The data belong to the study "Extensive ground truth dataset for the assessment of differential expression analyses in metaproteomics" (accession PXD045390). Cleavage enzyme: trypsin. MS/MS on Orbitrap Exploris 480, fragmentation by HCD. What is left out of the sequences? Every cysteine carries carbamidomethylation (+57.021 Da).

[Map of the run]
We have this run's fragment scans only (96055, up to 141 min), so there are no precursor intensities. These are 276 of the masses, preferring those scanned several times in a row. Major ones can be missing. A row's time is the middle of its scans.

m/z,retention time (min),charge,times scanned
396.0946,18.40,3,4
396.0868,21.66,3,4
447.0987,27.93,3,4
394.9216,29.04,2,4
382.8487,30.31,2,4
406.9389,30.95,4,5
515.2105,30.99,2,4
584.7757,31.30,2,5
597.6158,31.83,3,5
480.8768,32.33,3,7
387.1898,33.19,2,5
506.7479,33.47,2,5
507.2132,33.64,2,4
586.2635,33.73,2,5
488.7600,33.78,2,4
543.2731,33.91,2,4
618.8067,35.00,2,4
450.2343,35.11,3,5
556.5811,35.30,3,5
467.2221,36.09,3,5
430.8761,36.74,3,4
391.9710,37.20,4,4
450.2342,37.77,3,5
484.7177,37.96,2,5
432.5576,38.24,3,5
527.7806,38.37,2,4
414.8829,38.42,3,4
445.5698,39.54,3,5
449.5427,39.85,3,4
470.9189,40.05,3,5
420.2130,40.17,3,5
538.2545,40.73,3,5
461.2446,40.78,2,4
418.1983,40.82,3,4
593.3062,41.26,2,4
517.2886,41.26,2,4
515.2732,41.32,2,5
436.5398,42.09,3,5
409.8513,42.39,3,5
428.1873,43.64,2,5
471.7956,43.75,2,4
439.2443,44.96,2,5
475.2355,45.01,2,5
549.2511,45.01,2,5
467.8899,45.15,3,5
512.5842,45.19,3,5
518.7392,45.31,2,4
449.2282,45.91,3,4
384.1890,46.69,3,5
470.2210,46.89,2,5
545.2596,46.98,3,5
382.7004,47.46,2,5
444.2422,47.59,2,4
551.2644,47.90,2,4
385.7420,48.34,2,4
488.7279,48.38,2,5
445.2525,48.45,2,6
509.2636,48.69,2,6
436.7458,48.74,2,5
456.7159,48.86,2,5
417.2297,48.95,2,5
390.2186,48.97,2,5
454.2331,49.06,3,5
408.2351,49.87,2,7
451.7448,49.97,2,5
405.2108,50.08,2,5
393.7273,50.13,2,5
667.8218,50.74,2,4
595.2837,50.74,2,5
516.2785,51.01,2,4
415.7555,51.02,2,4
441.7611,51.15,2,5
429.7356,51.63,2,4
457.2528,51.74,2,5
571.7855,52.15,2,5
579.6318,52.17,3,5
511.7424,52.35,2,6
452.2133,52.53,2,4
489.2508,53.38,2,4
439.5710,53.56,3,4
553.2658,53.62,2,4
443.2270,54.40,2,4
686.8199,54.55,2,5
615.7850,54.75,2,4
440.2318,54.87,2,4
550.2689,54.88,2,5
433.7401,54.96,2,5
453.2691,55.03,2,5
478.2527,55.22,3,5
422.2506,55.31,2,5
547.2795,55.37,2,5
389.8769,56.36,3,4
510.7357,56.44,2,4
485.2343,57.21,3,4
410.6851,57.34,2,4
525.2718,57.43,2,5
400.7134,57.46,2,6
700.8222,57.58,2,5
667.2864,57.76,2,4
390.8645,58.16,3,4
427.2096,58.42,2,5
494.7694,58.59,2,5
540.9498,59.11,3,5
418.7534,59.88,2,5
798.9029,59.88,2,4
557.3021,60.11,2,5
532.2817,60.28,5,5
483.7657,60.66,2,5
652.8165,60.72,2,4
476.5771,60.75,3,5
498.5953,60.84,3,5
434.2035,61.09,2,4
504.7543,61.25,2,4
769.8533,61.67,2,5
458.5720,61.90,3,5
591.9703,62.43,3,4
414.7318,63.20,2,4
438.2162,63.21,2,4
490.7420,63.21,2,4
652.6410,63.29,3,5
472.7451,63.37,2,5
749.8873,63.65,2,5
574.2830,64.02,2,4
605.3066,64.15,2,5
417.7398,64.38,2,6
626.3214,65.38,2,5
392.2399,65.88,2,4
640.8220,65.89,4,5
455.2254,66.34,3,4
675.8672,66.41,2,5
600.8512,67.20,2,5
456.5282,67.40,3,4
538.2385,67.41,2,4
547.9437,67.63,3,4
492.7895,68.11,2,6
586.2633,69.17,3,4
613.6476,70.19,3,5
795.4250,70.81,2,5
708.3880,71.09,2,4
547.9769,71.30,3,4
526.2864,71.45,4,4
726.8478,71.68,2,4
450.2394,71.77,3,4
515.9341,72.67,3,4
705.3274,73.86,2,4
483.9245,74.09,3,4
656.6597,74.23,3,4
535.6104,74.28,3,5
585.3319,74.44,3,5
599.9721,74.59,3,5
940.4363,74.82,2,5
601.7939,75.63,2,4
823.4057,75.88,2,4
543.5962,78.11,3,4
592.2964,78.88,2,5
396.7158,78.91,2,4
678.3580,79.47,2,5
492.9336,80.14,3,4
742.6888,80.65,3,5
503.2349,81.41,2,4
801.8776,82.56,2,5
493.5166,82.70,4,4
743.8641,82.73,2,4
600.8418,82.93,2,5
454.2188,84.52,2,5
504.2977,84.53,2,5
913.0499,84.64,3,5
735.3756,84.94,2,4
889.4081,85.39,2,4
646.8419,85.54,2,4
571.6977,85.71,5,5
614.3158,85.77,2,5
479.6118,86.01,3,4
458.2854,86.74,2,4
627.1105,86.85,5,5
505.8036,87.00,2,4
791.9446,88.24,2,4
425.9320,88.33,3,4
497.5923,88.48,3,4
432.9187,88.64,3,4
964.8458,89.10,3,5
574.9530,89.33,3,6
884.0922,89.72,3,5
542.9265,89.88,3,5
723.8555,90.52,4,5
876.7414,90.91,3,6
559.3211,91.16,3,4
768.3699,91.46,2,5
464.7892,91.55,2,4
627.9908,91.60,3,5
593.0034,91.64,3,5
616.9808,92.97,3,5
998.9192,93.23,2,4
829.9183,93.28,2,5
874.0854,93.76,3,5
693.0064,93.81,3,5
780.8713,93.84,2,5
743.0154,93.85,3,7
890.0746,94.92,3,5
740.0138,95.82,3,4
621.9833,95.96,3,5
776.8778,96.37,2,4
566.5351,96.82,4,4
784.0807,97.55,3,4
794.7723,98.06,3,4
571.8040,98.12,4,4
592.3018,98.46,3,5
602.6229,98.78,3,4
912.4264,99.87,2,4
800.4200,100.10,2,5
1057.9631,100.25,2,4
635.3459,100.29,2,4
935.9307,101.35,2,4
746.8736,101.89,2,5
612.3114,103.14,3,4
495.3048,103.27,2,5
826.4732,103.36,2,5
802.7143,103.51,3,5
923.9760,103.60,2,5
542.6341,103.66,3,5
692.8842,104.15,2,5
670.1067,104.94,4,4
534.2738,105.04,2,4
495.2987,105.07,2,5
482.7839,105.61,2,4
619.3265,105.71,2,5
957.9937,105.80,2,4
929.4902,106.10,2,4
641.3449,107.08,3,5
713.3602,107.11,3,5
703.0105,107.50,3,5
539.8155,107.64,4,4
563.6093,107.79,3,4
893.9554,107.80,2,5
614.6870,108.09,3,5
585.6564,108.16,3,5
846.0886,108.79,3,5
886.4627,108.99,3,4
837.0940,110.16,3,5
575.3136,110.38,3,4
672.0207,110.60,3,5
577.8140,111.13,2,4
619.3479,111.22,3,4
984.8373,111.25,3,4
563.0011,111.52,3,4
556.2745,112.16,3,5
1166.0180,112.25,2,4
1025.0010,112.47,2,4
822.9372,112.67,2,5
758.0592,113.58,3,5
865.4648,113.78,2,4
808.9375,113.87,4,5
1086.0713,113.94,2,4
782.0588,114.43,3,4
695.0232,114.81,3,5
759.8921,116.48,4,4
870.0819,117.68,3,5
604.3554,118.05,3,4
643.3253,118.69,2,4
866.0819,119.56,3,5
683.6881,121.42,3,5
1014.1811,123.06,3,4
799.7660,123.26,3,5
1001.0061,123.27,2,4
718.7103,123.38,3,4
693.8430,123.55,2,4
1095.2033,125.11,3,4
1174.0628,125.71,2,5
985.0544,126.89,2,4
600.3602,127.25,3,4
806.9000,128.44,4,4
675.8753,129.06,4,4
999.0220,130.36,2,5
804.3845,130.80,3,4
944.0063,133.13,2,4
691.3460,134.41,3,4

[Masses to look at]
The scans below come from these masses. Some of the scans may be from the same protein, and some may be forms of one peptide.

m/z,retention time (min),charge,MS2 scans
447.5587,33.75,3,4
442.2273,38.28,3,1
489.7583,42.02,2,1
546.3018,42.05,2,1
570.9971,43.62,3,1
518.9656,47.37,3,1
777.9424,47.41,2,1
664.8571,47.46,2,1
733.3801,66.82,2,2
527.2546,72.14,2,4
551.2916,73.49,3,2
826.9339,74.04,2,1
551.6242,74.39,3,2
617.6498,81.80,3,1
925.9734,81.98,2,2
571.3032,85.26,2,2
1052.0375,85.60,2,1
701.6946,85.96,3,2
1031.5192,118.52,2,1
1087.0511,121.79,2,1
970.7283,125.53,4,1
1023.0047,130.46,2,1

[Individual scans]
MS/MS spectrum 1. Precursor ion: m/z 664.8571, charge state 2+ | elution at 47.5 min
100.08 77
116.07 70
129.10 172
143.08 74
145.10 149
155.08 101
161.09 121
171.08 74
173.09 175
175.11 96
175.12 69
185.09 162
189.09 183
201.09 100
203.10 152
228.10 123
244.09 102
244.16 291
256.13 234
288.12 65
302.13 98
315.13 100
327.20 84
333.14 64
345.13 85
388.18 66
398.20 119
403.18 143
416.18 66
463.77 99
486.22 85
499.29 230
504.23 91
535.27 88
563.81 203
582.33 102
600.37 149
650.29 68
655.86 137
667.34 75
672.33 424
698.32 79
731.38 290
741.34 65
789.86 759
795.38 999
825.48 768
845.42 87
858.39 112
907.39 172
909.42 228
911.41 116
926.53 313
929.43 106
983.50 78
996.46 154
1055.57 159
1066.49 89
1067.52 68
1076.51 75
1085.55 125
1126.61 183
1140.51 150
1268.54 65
Fragment matches:
129.10: y1-H2O
175.11: a2
185.09: b2-H2O
203.10: b2
244.16: y2
256.13: b3-H2O
302.13: internal-TAE
327.20: internal-PTK
403.18: b4
463.77: y9 2+
486.22: b5-H2O
499.29: y5
504.23: b5
563.81: y11 2+
582.33: internal-PTKPSA
825.48: y8
926.53: y9
1055.57: y10
1085.55: b11
1126.61: y11
Interpretation: TTAETPTKPSAPK (confidence 0.99)
From: non-specific protein-tyrosine kinase (PssP, Q1MD28, Rhizobium johnstonii)

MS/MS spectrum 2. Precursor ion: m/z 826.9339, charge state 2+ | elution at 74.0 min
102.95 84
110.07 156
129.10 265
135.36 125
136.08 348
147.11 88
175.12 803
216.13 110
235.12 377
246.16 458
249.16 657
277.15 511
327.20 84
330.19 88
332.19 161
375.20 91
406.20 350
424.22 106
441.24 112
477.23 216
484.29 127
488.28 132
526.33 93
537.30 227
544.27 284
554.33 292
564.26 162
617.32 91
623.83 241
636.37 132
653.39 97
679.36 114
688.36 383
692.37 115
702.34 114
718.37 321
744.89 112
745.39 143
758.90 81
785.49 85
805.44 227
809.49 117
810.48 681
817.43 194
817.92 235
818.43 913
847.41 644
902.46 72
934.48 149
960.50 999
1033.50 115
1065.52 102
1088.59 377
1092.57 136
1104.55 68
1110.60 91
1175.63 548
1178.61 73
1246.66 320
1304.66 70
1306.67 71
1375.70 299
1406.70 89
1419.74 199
Fragment matches:
136.08: imm. Y
175.12: y1
216.13: internal-SK
246.16: y2
249.16: a2
277.15: b2
375.20: y3
406.20: b3
477.23: b4
488.28: y4
564.26: b5
617.32: y5
623.83: y11 2+
679.36: y12-H2O 2+
688.36: y12 2+
718.37: y6
744.89: y13 2+
805.44: b7
817.43: precursor-H2O 2+
817.92: precursor-NH3 2+
818.43: precursor-NH3 2+ isotope
847.41: y7
934.48: b8
960.50: y8
1088.59: y9
1175.63: y10
1246.66: y11
1375.70: y12
1406.70: b12
Interpretation: YLEASKLETEIEAR selected as M+1 (confidence 0.99)
From: non-specific protein-tyrosine kinase (PssP, Q1MD28, Rhizobium johnstonii)

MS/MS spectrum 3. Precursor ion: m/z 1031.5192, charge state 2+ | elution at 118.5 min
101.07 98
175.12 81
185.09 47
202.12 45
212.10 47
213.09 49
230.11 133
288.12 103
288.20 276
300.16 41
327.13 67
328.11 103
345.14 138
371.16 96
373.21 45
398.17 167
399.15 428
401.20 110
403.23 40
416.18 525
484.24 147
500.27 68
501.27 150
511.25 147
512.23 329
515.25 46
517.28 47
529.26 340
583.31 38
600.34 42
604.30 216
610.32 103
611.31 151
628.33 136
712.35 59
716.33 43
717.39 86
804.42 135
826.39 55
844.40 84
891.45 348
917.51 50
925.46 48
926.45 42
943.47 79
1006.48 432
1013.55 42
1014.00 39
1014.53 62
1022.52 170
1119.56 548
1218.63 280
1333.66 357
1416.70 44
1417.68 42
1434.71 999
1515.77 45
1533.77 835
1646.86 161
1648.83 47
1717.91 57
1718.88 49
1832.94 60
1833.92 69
Fragment matches:
101.07: a1
175.12: y1
202.12: a2
212.10: b2-H2O
213.09: b2-NH3
230.11: b2
288.12: internal-TDA
288.20: y2
300.16: internal-DAI
327.13: b3-H2O
328.11: b3-NH3
345.14: b3
398.17: b4-H2O
399.15: b4-NH3
401.20: internal-TDAI
403.23: y3
416.18: b4
501.27: a5
511.25: b5-H2O
512.23: b5-NH3
517.28: y4
529.26: b5
600.34: a6
604.30: y5
610.32: b6-H2O
611.31: b6-NH3
628.33: b6
712.35: b7-NH3
717.39: y6
804.42: y7
826.39: b8-H2O
844.40: b8
891.45: y8
925.46: b9-H2O
926.45: b9-NH3
943.47: b9
1006.48: y9
1022.52: precursor-H2O 2+
1119.56: y10
1218.63: y11
1333.66: y12
1416.70: y13-H2O
1417.68: y13-NH3
1434.71: y13
1515.77: y14-H2O
1533.77: y14
1646.86: y15
1717.91: y16
Interpretation: QTDAIVTDVLDSSISNDLR (confidence 0.99)
From: non-specific protein-tyrosine kinase (PssP, Q1MD28, Rhizobium johnstonii)

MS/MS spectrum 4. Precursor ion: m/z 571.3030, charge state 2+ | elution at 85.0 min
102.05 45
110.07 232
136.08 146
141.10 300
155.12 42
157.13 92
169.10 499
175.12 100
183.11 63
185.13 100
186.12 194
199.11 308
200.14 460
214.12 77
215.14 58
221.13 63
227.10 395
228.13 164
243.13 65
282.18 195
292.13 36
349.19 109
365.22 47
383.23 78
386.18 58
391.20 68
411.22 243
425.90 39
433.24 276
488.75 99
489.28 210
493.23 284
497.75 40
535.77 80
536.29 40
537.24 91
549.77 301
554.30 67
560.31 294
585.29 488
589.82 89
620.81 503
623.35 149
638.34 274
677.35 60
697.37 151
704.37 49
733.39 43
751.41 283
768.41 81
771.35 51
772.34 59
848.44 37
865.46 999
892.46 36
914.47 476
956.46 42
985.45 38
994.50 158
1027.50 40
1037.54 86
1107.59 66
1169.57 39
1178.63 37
Fragment matches:
136.08: imm. Y
175.12: y1
200.14: a2
228.13: b2
391.20: b3
623.35: y5
733.39: y6-H2O
751.41: y6
848.44: b7-H2O
914.47: y7
Interpretation: NLYQSFLTR (confidence 0.99)
From: non-specific protein-tyrosine kinase (PssP, Q1MD28, Rhizobium johnstonii)
Looks chimeric with: NVGHEPHVDLAALPEPALEPAHAGSGIR, 5+, precursor 571.70. Ions: b2 214.12, y5 489.28, b5 537.24, y6 560.31, y7 697.37, y8 768.41, b7 771.35, y9 865.46, b9 985.45, y10 994.50, y11 1107.59, b11 1169.57, y12 1178.63

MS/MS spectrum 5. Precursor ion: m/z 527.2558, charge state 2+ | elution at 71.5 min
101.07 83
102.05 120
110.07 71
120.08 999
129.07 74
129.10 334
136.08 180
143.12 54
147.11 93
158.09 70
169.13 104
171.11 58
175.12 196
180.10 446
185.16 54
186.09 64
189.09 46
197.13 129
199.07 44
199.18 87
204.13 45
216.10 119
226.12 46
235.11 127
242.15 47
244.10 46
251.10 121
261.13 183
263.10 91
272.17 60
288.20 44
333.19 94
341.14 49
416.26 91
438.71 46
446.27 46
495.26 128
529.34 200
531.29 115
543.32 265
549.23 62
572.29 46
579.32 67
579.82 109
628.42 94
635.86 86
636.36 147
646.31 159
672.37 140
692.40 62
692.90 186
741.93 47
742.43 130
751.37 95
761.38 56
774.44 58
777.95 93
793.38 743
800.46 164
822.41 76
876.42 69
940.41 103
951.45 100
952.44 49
Fragment matches:
102.05: imm. E
120.08: imm. F
158.09: y1-NH3
175.12: y1
197.13: b2-CH4SO
261.13: b2
495.26: precursor-CH4SO 2+
531.29: y4
646.31: y5
793.38: y6
876.42: y7-CH4SO
940.41: y7
Interpretation: LM[Oxidation]FDELNR (confidence 0.99)
From: non-specific protein-tyrosine kinase (PssP, Q1MD28, Rhizobium johnstonii)
Looks chimeric with: FDTNAAVLIDNKKEPIGTR, 4+, precursor 526.29. Ions: b2 263.10, y3 333.19, y4 446.27, y5 543.32, b5 549.23, y6 672.37, y7 800.46

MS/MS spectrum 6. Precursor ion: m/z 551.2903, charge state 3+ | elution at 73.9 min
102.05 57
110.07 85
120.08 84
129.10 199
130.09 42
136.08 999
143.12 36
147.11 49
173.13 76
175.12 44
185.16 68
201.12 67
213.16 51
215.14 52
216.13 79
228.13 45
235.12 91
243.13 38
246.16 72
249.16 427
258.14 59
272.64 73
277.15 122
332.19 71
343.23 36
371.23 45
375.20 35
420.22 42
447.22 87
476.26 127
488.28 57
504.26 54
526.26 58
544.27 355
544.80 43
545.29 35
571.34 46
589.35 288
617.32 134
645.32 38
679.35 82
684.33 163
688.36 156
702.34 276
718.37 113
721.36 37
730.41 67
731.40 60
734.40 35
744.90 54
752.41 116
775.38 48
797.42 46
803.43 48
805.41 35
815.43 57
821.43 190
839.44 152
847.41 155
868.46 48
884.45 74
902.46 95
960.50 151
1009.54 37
Fragment matches:
102.05: imm. E
136.08: imm. Y
175.12: y1
246.16: y2
249.16: a2
277.15: b2
371.23: internal-KLE
375.20: y3
488.28: y4
544.80: y9 2+
545.29: precursor-H2O 3+
617.32: y5
679.35: y12-H2O 2+
688.36: y12 2+
718.37: y6
744.90: y13 2+
847.41: y7
960.50: y8
Interpretation: YLEASKLETEIEAR (confidence 0.99)
From: non-specific protein-tyrosine kinase (PssP, Q1MD28, Rhizobium johnstonii)

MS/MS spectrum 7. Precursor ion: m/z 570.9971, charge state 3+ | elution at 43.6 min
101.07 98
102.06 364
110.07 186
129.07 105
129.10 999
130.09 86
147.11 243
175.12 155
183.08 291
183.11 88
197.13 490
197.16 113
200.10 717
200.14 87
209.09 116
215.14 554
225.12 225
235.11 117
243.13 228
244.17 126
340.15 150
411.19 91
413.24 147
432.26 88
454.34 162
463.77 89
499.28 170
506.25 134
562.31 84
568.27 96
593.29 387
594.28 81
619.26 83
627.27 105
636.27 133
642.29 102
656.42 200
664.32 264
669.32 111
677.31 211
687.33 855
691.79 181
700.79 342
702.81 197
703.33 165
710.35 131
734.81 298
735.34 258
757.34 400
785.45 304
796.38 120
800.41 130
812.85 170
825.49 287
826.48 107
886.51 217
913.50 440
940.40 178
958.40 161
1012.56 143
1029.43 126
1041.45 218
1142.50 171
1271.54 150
Relative to scan 1, this peptide measures about 382.27 Da heavier. The peaks in common include that scan's y2, y5, y8 and y9 2+. Shifted by that mass: scan 1's b4 to 785.45 (b7 here), b5 to 886.51 (b8 here).
Fragment matches:
102.06: imm. E
129.10: y1-H2O
130.09: y1-NH3
147.11: y1
244.17: y2
413.24: y8 2+
463.77: y9 2+
499.28: y5
656.42: b6
785.45: b7
825.49: y8
886.51: b8
Interpretation: RIITTAETPTKPSAPK (confidence 0.85)
From: non-specific protein-tyrosine kinase (PssP, Q1MD28, Rhizobium johnstonii)

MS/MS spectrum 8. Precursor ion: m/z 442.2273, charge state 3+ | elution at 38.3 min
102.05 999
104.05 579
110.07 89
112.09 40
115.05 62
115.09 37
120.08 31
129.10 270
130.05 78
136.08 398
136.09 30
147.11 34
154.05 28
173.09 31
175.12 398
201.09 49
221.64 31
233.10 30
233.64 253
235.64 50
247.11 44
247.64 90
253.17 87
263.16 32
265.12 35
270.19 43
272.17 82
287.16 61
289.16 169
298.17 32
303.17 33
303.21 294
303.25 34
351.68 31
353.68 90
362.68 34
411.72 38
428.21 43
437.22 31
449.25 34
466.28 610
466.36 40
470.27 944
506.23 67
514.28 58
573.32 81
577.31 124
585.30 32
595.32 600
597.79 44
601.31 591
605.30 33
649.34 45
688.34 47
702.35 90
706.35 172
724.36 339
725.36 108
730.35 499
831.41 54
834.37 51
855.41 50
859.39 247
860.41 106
Fragment matches:
102.05: imm. E
104.05: imm. M
112.09: imm. R-NH3
136.08: imm. Y
173.09: internal-AE-CO
175.12: y1
201.09: internal-AE
233.64: y3 2+
235.64: b4 2+
253.17: b2-NH3
270.19: b2
289.16: y4-H2O 2+
298.17: y4 2+
303.21: y2
353.68: y5-H2O 2+
362.68: y5 2+
428.21: y6 2+
449.25: y3-NH3
466.28: y3
470.27: b4
573.32: a5
577.31: y4-H2O
595.32: y4
597.79: y9-NH3 2+
601.31: b5
706.35: y5-H2O
724.36: y5
730.35: b6
855.41: y6
859.39: b7
Interpretation: LRAEMEEYKR (confidence 0.99)
From: non-specific protein-tyrosine kinase (PssP, Q1MD28, Rhizobium johnstonii)

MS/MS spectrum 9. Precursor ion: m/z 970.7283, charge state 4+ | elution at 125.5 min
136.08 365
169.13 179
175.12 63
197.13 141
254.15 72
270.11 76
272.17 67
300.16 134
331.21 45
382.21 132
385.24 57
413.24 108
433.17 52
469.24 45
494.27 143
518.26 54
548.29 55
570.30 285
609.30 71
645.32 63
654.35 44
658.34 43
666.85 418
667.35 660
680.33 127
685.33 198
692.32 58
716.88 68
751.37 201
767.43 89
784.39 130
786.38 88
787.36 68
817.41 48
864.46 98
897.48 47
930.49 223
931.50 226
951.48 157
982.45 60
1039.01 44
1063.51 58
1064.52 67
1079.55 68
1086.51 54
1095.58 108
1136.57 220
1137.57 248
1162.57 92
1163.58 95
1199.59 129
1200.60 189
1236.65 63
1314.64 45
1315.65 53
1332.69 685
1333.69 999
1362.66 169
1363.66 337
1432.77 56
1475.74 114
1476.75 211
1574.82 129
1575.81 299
Fragment matches:
175.12: y1
272.17: y2
548.29: y10 2+
570.30: y5
685.33: y6
692.32: b13-H2O 2+
784.39: y7
786.38: b15 2+
897.48: y8
1039.01: y19 2+
1086.51: b10
1095.58: y10
Interpretation: TGDDVRDVLDVESLGVMPLIENNADDPTLVDPSNPR selected as M+2 (confidence 0.90)
From: non-specific protein-tyrosine kinase (PssP, Q1MD28, Rhizobium johnstonii)

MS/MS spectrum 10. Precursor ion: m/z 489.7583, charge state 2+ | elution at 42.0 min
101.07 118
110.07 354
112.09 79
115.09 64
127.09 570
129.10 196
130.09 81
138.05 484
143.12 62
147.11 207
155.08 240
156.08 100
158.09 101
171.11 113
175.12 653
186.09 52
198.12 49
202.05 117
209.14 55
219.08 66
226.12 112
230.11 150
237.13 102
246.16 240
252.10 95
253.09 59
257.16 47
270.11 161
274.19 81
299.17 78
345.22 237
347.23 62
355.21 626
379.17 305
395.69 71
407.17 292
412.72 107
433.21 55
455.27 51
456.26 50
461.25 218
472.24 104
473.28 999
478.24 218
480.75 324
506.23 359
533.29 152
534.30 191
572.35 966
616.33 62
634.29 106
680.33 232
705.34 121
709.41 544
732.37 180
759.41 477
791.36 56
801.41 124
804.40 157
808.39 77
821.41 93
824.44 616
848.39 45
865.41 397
Fragment matches:
101.07: imm. Q
110.07: imm. H
112.09: imm. R-NH3
127.09: a2
143.12: internal-AV-CO
155.08: b2
158.09: y1-NH3
171.11: internal-AV
175.12: y1
209.14: internal-HV-CO
237.13: internal-HV
252.10: b3-H2O
253.09: internal-DH
257.16: y2-NH3
270.11: b3
274.19: y2
299.17: internal-VQA
345.22: y3
355.21: y6 2+
379.17: a4
407.17: b4
412.72: y7 2+
455.27: y4-H2O
456.26: y4-NH3
461.25: y8 2+
473.28: y4
478.24: a5
480.75: precursor-H2O 2+
506.23: b5
572.35: y5
634.29: b6
705.34: b7
709.41: y6
804.40: b8
824.44: y7
Interpretation: GPDHVQAVR (confidence 0.99)
From: non-specific protein-tyrosine kinase (PssP, Q1MD28, Rhizobium johnstonii)

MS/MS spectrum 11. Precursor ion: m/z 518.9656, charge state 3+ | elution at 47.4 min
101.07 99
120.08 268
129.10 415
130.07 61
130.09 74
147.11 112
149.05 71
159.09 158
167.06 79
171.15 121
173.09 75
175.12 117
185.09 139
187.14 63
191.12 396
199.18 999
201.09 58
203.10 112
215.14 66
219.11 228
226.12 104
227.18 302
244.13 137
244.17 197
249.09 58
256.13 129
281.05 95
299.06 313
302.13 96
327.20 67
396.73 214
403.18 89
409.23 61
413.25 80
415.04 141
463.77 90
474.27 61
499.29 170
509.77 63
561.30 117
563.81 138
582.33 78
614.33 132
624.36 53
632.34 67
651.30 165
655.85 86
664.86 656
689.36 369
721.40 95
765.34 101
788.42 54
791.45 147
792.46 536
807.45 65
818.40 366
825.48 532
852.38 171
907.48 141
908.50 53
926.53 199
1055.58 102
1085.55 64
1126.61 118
Compared with scan 7, the neutral mass is about 156.09 Da lighter. Shared peaks include that scan's y1, y2, y5, y8, y8 2+ and y9 2+.
Fragment matches:
129.10: y1-H2O
130.09: y1-NH3
147.11: y1
199.18: a2
227.18: b2
244.17: y2
256.13: internal-PSA
302.13: internal-TAE
327.20: internal-PTK
413.25: y8 2+
463.77: y9 2+
499.29: y5
563.81: y11 2+
582.33: internal-PTKPSA
614.33: y12 2+
655.85: y13-H2O 2+
664.86: y13 2+
721.40: y14 2+
825.48: y8
926.53: y9
1055.58: y10
1126.61: y11
Interpretation: IITTAETPTKPSAPK (confidence 0.99)
From: non-specific protein-tyrosine kinase (PssP, Q1MD28, Rhizobium johnstonii)

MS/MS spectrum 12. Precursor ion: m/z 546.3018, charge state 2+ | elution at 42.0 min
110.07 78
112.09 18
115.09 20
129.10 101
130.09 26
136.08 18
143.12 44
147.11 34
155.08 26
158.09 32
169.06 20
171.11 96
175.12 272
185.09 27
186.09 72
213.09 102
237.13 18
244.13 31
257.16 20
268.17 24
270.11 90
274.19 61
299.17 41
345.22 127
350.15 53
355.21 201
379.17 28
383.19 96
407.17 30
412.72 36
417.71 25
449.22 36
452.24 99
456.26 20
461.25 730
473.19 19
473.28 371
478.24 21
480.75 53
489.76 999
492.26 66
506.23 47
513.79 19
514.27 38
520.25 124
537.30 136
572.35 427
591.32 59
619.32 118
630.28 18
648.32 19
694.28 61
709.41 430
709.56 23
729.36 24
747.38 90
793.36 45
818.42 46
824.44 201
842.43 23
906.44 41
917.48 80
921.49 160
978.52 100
Against scan 10, the neutral mass is about 113.09 Da heavier. The peaks in common include that scan's y3, y4, y5, y6, y6 2+, y7, y7 2+ and y8 2+. Moved by the same mass: scan 10's b2 to 268.17 (b3 here), b3 to 383.19 (b4 here), b4 to 520.25 (b5 here), b5 to 619.32 (b6 here), b6 to 747.38 (b7 here).
Fragment matches:
110.07: imm. H
112.09: imm. R-NH3
143.12: a2
155.08: internal-GP
158.09: y1-NH3
171.11: b2
175.12: y1
185.09: internal-PD-CO
213.09: internal-PD
237.13: internal-HV
257.16: y2-NH3
268.17: b3
270.11: internal-GPD
274.19: y2
299.17: internal-VQA
345.22: y3
350.15: internal-PDH
355.21: y6 2+
383.19: b4
407.17: internal-GPDH
412.72: y7 2+
449.22: internal-PDHV
452.24: y8-H2O 2+
456.26: y4-NH3
461.25: y8 2+
473.28: y4
480.75: y9-H2O 2+
489.76: y9 2+
492.26: a5
520.25: b5
537.30: precursor-H2O 2+
572.35: y5
591.32: a6
619.32: b6
709.41: y6
747.38: b7
818.42: b8
824.44: y7
917.48: b9
921.49: y8
978.52: y9
Interpretation: LGPDHVQAVR (confidence 0.99)
From: non-specific protein-tyrosine kinase (PssP, Q1MD28, Rhizobium johnstonii)

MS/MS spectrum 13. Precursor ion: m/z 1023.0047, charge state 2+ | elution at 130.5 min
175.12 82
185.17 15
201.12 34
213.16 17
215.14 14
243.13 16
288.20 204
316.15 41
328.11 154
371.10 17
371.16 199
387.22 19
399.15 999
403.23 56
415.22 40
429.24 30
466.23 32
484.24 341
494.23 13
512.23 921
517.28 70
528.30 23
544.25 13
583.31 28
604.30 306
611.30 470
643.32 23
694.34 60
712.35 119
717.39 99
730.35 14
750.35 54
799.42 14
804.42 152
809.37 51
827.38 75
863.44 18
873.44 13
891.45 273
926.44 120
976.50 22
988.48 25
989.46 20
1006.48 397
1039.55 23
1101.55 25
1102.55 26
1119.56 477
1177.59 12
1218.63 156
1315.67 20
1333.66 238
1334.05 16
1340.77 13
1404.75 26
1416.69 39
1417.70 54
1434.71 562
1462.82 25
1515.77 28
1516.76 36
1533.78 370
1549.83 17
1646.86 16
Compared with scan 3, this peptide measures about 17.03 Da lighter. Recurring here: that scan's y8, y9, y10, y11, y12, y13, y14 and y15. Moved by the same mass: scan 3's b3 to 328.11, b4 to 399.15, b5 to 512.23, b6 to 611.30, b8 to 827.38.
Fragment matches:
175.12: y1
185.17: internal-IV-CO
201.12: internal-VT
213.16: internal-IV
288.20: y2
316.15: internal-VTD
328.11: b3
371.16: a4
399.15: b4
403.23: y3
415.22: internal-VTDV
429.24: internal-IVTD
484.24: a5
494.23: b5-H2O
512.23: b5
517.28: y4
583.31: a6
604.30: y5
611.30: b6
694.34: b7-H2O
712.35: b7
717.39: y6
804.42: y7
809.37: b8-H2O
827.38: b8
873.44: y8-H2O
891.45: y8
926.44: b9
988.48: y9-H2O
1006.48: y9
1101.55: y10-H2O
1102.55: y10-H2O isotope
1119.56: y10
1218.63: y11
1333.66: y12
1416.69: y13-H2O
1434.71: y13
1515.77: y14-H2O
1516.76: y14-NH3
1533.78: y14
1646.86: y15
Interpretation: [Gln->pyro-Glu]-QTDAIVTDVLDSSISNDLR (confidence 0.99)
From: non-specific protein-tyrosine kinase (PssP, Q1MD28, Rhizobium johnstonii)

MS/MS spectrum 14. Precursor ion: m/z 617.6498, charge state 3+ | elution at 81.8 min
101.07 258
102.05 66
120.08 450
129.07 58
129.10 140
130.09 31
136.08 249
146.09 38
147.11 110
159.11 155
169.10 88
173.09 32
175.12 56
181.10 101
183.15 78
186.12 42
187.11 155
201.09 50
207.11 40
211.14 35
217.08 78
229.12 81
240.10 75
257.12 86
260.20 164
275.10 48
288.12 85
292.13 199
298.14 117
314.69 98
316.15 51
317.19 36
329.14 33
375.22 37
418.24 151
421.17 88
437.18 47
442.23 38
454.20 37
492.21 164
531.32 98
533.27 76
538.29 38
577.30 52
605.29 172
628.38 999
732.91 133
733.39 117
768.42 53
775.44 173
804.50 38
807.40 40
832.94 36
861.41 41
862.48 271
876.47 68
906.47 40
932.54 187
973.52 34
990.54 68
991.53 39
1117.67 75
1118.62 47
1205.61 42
Fragment matches:
101.07: imm. Q
102.05: imm. E
120.08: imm. F
136.08: imm. Y
173.09: internal-TA
175.12: y1
183.15: internal-PI-CO
201.09: internal-EA
211.14: internal-PI
257.12: internal-QQ
275.10: b2-NH3
292.13: b2
314.69: y6 2+
317.19: y3
329.14: internal-QEA
418.24: y4
421.17: b3
442.23: internal-QEAI
492.21: b4
531.32: y5
577.30: a5
605.29: b5
628.38: y6
775.44: y7
861.41: b7
862.48: y8
973.52: y9-NH3
990.54: y9
Interpretation: YQEAIQQQSFPITAAR (confidence 0.99)
From: non-specific protein-tyrosine kinase (PssP, Q1MD28, Rhizobium johnstonii)
Looks chimeric with: VSEAPSYGKPAILYDLK, 3+, precursor 617.67. Ions: y1 147.11, b2 187.11, y2 260.20, b3 316.15, y3 375.22, y4 538.29, y8 932.54

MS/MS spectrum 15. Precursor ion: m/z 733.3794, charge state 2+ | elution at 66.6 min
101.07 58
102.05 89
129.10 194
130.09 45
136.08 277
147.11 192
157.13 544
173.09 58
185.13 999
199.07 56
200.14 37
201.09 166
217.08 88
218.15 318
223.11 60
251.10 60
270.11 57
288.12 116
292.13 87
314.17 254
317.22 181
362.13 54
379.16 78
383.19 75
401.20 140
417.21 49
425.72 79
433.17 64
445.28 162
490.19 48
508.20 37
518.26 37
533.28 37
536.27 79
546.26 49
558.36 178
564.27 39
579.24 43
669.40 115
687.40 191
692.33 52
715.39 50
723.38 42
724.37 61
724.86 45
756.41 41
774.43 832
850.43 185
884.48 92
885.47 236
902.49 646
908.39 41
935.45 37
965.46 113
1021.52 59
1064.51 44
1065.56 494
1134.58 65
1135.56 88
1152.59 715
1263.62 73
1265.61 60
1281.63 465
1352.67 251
Fragment matches:
101.07: imm. Q
102.05: imm. E
129.10: y1-H2O
130.09: y1-NH3
136.08: imm. Y
147.11: y1
157.13: a2
173.09: internal-AE-CO
185.13: b2
199.07: internal-ES-H2O
200.14: y2-H2O
201.09: internal-AE
217.08: internal-ES
218.15: y2
223.11: internal-SY-CO
251.10: internal-SY
270.11: internal-AES-H2O
288.12: internal-AES
292.13: internal-YQ
314.17: b3
317.22: y3
379.16: internal-SYQ
383.19: b4-H2O
401.20: b4
445.28: y4
508.20: internal-ESYQ
533.28: y9 2+
536.27: a5
546.26: b5-H2O
558.36: y5
564.27: b5
669.40: y6-H2O
687.40: y6
692.33: b6
724.37: precursor-H2O 2+
724.86: precursor-NH3 2+
774.43: y7
884.48: y8-H2O
885.47: y8-NH3
902.49: y8
908.39: b8
1065.56: y9
1134.58: y10-H2O
1135.56: y10-NH3
1152.59: y10
1263.62: y11-H2O
1281.63: y11
1352.67: y12
Interpretation: IAESYQSELQVAK (confidence 0.99)
From: non-specific protein-tyrosine kinase (PssP, Q1MD28, Rhizobium johnstonii)

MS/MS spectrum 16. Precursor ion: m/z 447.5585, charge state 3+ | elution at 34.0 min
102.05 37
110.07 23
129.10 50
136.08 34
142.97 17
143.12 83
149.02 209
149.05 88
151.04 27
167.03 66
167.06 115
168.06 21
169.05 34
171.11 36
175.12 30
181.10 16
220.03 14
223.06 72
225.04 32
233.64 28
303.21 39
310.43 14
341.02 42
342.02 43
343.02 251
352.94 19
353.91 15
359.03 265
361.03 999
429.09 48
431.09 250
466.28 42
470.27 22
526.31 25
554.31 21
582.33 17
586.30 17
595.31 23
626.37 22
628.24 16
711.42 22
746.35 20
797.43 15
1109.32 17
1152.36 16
Compared with scan 8, the neutral mass is about 15.99 Da heavier. The peaks in common include scan 8's b4, y1, y2, y3, y3 2+ and y4. Shifted by that mass: that scan's b6 to 746.35.
Fragment matches:
102.05: imm. E
136.08: imm. Y
175.12: y1
233.64: y3 2+
303.21: y2
466.28: y3
470.27: b4
595.31: y4
746.35: b6
Interpretation: LRAEM[Oxidation]EEYKR (confidence 0.90)
From: non-specific protein-tyrosine kinase (PssP, Q1MD28, Rhizobium johnstonii)

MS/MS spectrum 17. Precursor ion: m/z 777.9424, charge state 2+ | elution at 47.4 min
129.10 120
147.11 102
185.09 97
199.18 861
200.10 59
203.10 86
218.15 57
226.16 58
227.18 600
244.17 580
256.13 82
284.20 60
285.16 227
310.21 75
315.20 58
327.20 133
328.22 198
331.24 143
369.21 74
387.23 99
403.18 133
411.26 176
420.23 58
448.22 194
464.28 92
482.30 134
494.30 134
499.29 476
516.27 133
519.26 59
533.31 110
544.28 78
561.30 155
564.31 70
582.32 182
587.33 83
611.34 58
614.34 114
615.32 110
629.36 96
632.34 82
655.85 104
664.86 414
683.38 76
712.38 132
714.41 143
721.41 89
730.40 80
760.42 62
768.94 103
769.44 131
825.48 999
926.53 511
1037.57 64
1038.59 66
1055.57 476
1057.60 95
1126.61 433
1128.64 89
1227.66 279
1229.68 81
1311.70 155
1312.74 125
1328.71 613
Same neutral mass as scan 11, in a different charge state and at about the same time. Shared peaks include scan 11's y5, y8, y9, y10, y11, y12 2+, y13 2+ and y14 2+.
Fragment matches:
129.10: y1-H2O
147.11: y1
185.09: internal-PS
199.18: a2
203.10: internal-TT
226.16: y2-H2O
227.18: b2
244.17: y2
256.13: internal-PSA
310.21: b3-H2O
315.20: y3
327.20: internal-PTK
328.22: b3
387.23: internal-ITTA
403.18: internal-TTAE
411.26: b4-H2O
482.30: b5-H2O
499.29: y5
582.32: internal-PTKPSA
611.34: b6-H2O
614.34: y12 2+
629.36: b6
655.85: y13-H2O 2+
664.86: y13 2+
712.38: b7-H2O
721.41: y14 2+
730.40: b7
768.94: precursor-H2O 2+
769.44: precursor-NH3 2+
825.48: y8
926.53: y9
1037.57: y10-H2O
1038.59: b10-H2O
1055.57: y10
1126.61: y11
1227.66: y12
1311.70: b13
1328.71: y13
Interpretation: IITTAETPTKPSAPK (confidence 0.99)
From: non-specific protein-tyrosine kinase (PssP, Q1MD28, Rhizobium johnstonii)

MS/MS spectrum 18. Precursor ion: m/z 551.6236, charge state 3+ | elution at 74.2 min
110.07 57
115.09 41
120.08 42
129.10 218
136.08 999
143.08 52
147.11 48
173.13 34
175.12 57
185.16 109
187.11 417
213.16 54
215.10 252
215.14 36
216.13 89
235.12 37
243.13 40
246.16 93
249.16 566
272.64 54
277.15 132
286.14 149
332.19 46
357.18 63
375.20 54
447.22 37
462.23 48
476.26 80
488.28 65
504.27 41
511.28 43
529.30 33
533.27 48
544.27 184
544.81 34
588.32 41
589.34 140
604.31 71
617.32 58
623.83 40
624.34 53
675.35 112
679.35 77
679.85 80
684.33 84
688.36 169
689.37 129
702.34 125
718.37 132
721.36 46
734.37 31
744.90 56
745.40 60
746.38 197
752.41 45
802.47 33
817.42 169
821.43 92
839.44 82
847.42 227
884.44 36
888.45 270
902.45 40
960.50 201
Fragment matches:
136.08: imm. Y
175.12: y1
215.14: internal-LE-CO
216.13: internal-SK
243.13: internal-LE
246.16: y2
249.16: a2
277.15: b2
375.20: y3
488.28: y4
544.81: y9 2+
588.32: y10 2+
617.32: y5
623.83: y11 2+
624.34: y11 2+ isotope
679.35: y12-H2O 2+
679.85: y12-NH3 2+
688.36: y12 2+
718.37: y6
744.90: y13 2+
745.40: y13 2+ isotope
847.42: y7
960.50: y8
Interpretation: YLEASKLETEIEAR selected as M+1 (confidence 0.99)
From: non-specific protein-tyrosine kinase (PssP, Q1MD28, Rhizobium johnstonii)

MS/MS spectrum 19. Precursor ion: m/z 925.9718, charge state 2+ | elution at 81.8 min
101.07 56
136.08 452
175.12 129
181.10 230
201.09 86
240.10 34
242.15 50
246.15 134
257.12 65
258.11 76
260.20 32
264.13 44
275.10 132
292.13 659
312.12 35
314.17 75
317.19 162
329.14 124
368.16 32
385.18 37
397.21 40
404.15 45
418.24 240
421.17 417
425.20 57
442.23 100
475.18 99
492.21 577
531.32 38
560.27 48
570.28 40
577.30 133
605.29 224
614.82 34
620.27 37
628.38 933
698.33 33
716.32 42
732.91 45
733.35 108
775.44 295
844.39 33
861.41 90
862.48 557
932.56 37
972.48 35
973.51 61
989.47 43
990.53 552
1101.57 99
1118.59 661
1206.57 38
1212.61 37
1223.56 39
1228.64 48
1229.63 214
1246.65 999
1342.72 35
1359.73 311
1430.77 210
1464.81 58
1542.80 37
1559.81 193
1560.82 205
The same neutral mass as scan 14, in a different charge state and at about the same time. Shared peaks include scan 14's y1, y3, y4, y5, y6, y7, y8 and y9.
Fragment matches:
101.07: imm. Q
136.08: imm. Y
175.12: y1
201.09: internal-EA
240.10: internal-QE-H2O
242.15: internal-IQ
246.15: y2
257.12: internal-QQ
258.11: internal-QE
264.13: a2
275.10: b2-NH3
292.13: b2
314.17: internal-EAI
317.19: y3
329.14: internal-QEA
385.18: internal-QQQ
404.15: b3-NH3
418.24: y4
421.17: b3
442.23: internal-QEAI
475.18: b4-NH3
492.21: b4
531.32: y5
577.30: a5
605.29: b5
614.82: y11-H2O 2+
628.38: y6
716.32: b6-NH3
733.35: b6
775.44: y7
844.39: b7-NH3
861.41: b7
862.48: y8
973.51: y9-NH3
989.47: b8
990.53: y9
1101.57: y10-NH3
1118.59: y10
1223.56: b10
1228.64: y11-H2O
1229.63: y11-NH3
1246.65: y11
1359.73: y12
1430.77: y13
1542.80: y14-NH3
1559.81: y14
1560.82: y14 isotope
Interpretation: YQEAIQQQSFPITAAR (confidence 0.99)
From: non-specific protein-tyrosine kinase (PssP, Q1MD28, Rhizobium johnstonii)

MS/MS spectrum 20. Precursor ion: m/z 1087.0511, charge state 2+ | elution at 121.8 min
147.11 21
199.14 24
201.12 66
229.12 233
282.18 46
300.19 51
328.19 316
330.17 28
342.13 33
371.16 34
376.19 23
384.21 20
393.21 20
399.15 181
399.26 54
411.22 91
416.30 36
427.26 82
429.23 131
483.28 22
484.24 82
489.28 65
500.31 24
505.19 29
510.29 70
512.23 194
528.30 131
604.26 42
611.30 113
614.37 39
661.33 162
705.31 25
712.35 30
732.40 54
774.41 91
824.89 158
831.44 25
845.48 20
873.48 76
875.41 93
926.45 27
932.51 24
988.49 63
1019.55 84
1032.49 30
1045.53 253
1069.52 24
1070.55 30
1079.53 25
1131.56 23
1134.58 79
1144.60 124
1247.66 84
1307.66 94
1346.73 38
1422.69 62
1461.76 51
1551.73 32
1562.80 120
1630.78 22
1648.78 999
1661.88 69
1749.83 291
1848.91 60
Relative to scan 13, this peptide measures about 128.09 Da heavier. Shared peaks include that scan's b4, b5, b6, b7 and b9. Moved by the same mass: that scan's y2 to 416.30 (y3 here), y5 to 732.40 (y6 here), y6 to 845.48 (y7 here), y7 to 932.51 (y8 here), y8 to 1019.55 (y9 here).
Fragment matches:
147.11: y1
328.19: internal-DVL
371.16: a4
399.15: b4
416.30: y3
429.23: internal-IVTD
484.24: a5
512.23: b5
611.30: b6
712.35: b7
732.40: y6
831.44: y15 2+
845.48: y7
926.45: b9
932.51: y8
1019.55: y9
1134.58: y10
1247.66: y11
1346.73: y12
1461.76: y13
1562.80: y14
1661.88: y15
Interpretation: [Gln->pyro-Glu]-QTDAIVTDVLDSSISNDLRK (confidence 0.99)
From: non-specific protein-tyrosine kinase (PssP, Q1MD28, Rhizobium johnstonii)

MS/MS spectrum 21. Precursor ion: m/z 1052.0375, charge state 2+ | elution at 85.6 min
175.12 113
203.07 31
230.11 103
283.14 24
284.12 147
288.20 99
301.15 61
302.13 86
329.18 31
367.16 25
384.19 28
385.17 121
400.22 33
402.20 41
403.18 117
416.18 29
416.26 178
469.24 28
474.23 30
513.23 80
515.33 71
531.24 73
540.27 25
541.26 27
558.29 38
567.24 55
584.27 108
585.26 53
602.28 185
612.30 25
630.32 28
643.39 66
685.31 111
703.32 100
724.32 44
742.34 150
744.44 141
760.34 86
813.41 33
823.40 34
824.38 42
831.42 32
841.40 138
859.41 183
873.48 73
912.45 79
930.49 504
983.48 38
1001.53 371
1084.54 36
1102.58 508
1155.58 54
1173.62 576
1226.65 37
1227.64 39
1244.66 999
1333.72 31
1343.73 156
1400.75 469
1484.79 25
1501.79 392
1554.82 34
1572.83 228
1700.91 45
Fragment matches:
175.12: y1
203.07: b2
230.11: internal-TQ
283.14: internal-TQA-H2O
284.12: b3-H2O
288.20: y2
301.15: internal-TQA
302.13: b3
329.18: internal-VTQ
385.17: b4-H2O
400.22: internal-VTQA
402.20: internal-TQAT
403.18: b4
416.18: internal-GETQ
416.26: y3
513.23: b5-H2O
515.33: y4
531.24: b5
584.27: b6-H2O
585.26: b6-NH3
602.28: b6
643.39: y5
685.31: b7-H2O
703.32: b7
742.34: b8-H2O
744.44: y6
760.34: b8
831.42: a9
841.40: b9-H2O
859.41: b9
873.48: y7
912.45: b10-H2O
930.49: y8
983.48: b11-H2O
1001.53: y9
1102.58: y10
1173.62: y11
1226.65: y12-H2O
1227.64: y12-NH3
1244.66: y12
1343.73: y13
1400.75: y14
1501.79: y15
1554.82: y16-H2O
1572.83: y16
1700.91: y17
Interpretation: DSVTQATGVAATAGETQVQLR (confidence 0.99)
From: non-specific protein-tyrosine kinase (PssP, Q1MD28, Rhizobium johnstonii)

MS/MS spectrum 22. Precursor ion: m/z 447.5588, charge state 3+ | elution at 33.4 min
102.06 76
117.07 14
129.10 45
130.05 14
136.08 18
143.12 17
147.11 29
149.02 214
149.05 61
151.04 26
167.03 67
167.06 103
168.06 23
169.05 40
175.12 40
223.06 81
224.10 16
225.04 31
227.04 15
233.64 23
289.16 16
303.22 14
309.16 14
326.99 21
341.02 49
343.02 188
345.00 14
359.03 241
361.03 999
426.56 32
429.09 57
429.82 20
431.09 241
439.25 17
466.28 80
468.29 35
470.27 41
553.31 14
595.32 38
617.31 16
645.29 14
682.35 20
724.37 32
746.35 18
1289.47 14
Same precursor as scan 16. Recurring here: that scan's b4, b6, y1, y2, y3, y3 2+ and y4.
Fragment matches:
102.06: imm. E
136.08: imm. Y
175.12: y1
233.64: y3 2+
289.16: y4-H2O 2+
303.22: y2
309.16: b5 2+
466.28: y3
470.27: b4
553.31: b5-CH4SO
595.32: y4
617.31: b5
682.35: b6-CH4SO
724.37: y5
746.35: b6
Interpretation: LRAEM[Oxidation]EEYKR (confidence 0.90)
From: non-specific protein-tyrosine kinase (PssP, Q1MD28, Rhizobium johnstonii)

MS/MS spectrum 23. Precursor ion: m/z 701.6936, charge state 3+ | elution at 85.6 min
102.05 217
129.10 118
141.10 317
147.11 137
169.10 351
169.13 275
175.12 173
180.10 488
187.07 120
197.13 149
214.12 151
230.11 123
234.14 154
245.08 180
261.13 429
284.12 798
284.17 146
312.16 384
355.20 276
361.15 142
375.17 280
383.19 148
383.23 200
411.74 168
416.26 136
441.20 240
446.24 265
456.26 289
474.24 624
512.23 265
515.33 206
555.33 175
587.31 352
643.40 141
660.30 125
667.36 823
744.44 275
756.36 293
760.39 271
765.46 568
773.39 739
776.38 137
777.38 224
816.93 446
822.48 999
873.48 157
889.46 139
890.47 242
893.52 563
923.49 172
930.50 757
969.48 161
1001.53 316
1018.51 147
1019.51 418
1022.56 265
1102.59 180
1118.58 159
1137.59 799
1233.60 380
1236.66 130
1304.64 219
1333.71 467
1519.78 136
The same neutral mass as scan 21, in a different charge state and at about the same time. Recurring here: scan 21's y3, y4, y5, y6, y7, y8, y9 and y10.
Fragment matches:
102.05: imm. E
175.12: y1
284.12: b3-H2O
416.26: y3
515.33: y4
587.31: y11 2+
643.40: y5
744.44: y6
873.48: y7
930.50: y8
1001.53: y9
1102.59: y10
Interpretation: DSVTQATGVAATAGETQVQLR (confidence 0.99)
From: non-specific protein-tyrosine kinase (PssP, Q1MD28, Rhizobium johnstonii)

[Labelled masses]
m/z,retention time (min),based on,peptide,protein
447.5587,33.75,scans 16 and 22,LRAEM[Oxidation]EEYKR,PssP
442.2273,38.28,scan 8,LRAEMEEYKR,PssP
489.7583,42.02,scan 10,GPDHVQAVR,PssP
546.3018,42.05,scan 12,LGPDHVQAVR,PssP
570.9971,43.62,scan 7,RIITTAETPTKPSAPK,PssP
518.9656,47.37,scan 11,IITTAETPTKPSAPK,PssP
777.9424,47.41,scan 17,IITTAETPTKPSAPK,PssP
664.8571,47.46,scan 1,TTAETPTKPSAPK,PssP
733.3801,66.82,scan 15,IAESYQSELQVAK,PssP
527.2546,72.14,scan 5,LM[Oxidation]FDELNR,PssP
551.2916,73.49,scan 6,YLEASKLETEIEAR,PssP
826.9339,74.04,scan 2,YLEASKLETEIEAR selected as M+1,PssP
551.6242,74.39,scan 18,YLEASKLETEIEAR selected as M+1,PssP
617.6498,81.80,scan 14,YQEAIQQQSFPITAAR,PssP
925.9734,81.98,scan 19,YQEAIQQQSFPITAAR,PssP
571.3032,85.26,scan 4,NLYQSFLTR,PssP
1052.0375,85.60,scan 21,DSVTQATGVAATAGETQVQLR,PssP
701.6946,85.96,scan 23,DSVTQATGVAATAGETQVQLR,PssP
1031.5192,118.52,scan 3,QTDAIVTDVLDSSISNDLR,PssP
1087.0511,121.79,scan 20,[Gln->pyro-Glu]-QTDAIVTDVLDSSISNDLRK,PssP
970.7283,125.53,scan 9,TGDDVRDVLDVESLGVMPLIENNADDPTLVDPSNPR selected as M+2,PssP
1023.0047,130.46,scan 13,[Gln->pyro-Glu]-QTDAIVTDVLDSSISNDLR,PssP

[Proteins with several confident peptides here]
- Scans 1, 2, 3, 4, 5, 6, 7, 8, 9, 10, 11, 12, 13, 14, 15, 16, 17, 18, 19, 20, 21, 22 and 23: 15 peptides of non-specific protein-tyrosine kinase (PssP, Q1MD28, Rhizobium johnstonii). These scans cover residues 296-315, 317-371, 379-399, 410-449 and 481-516 of its 758 residues.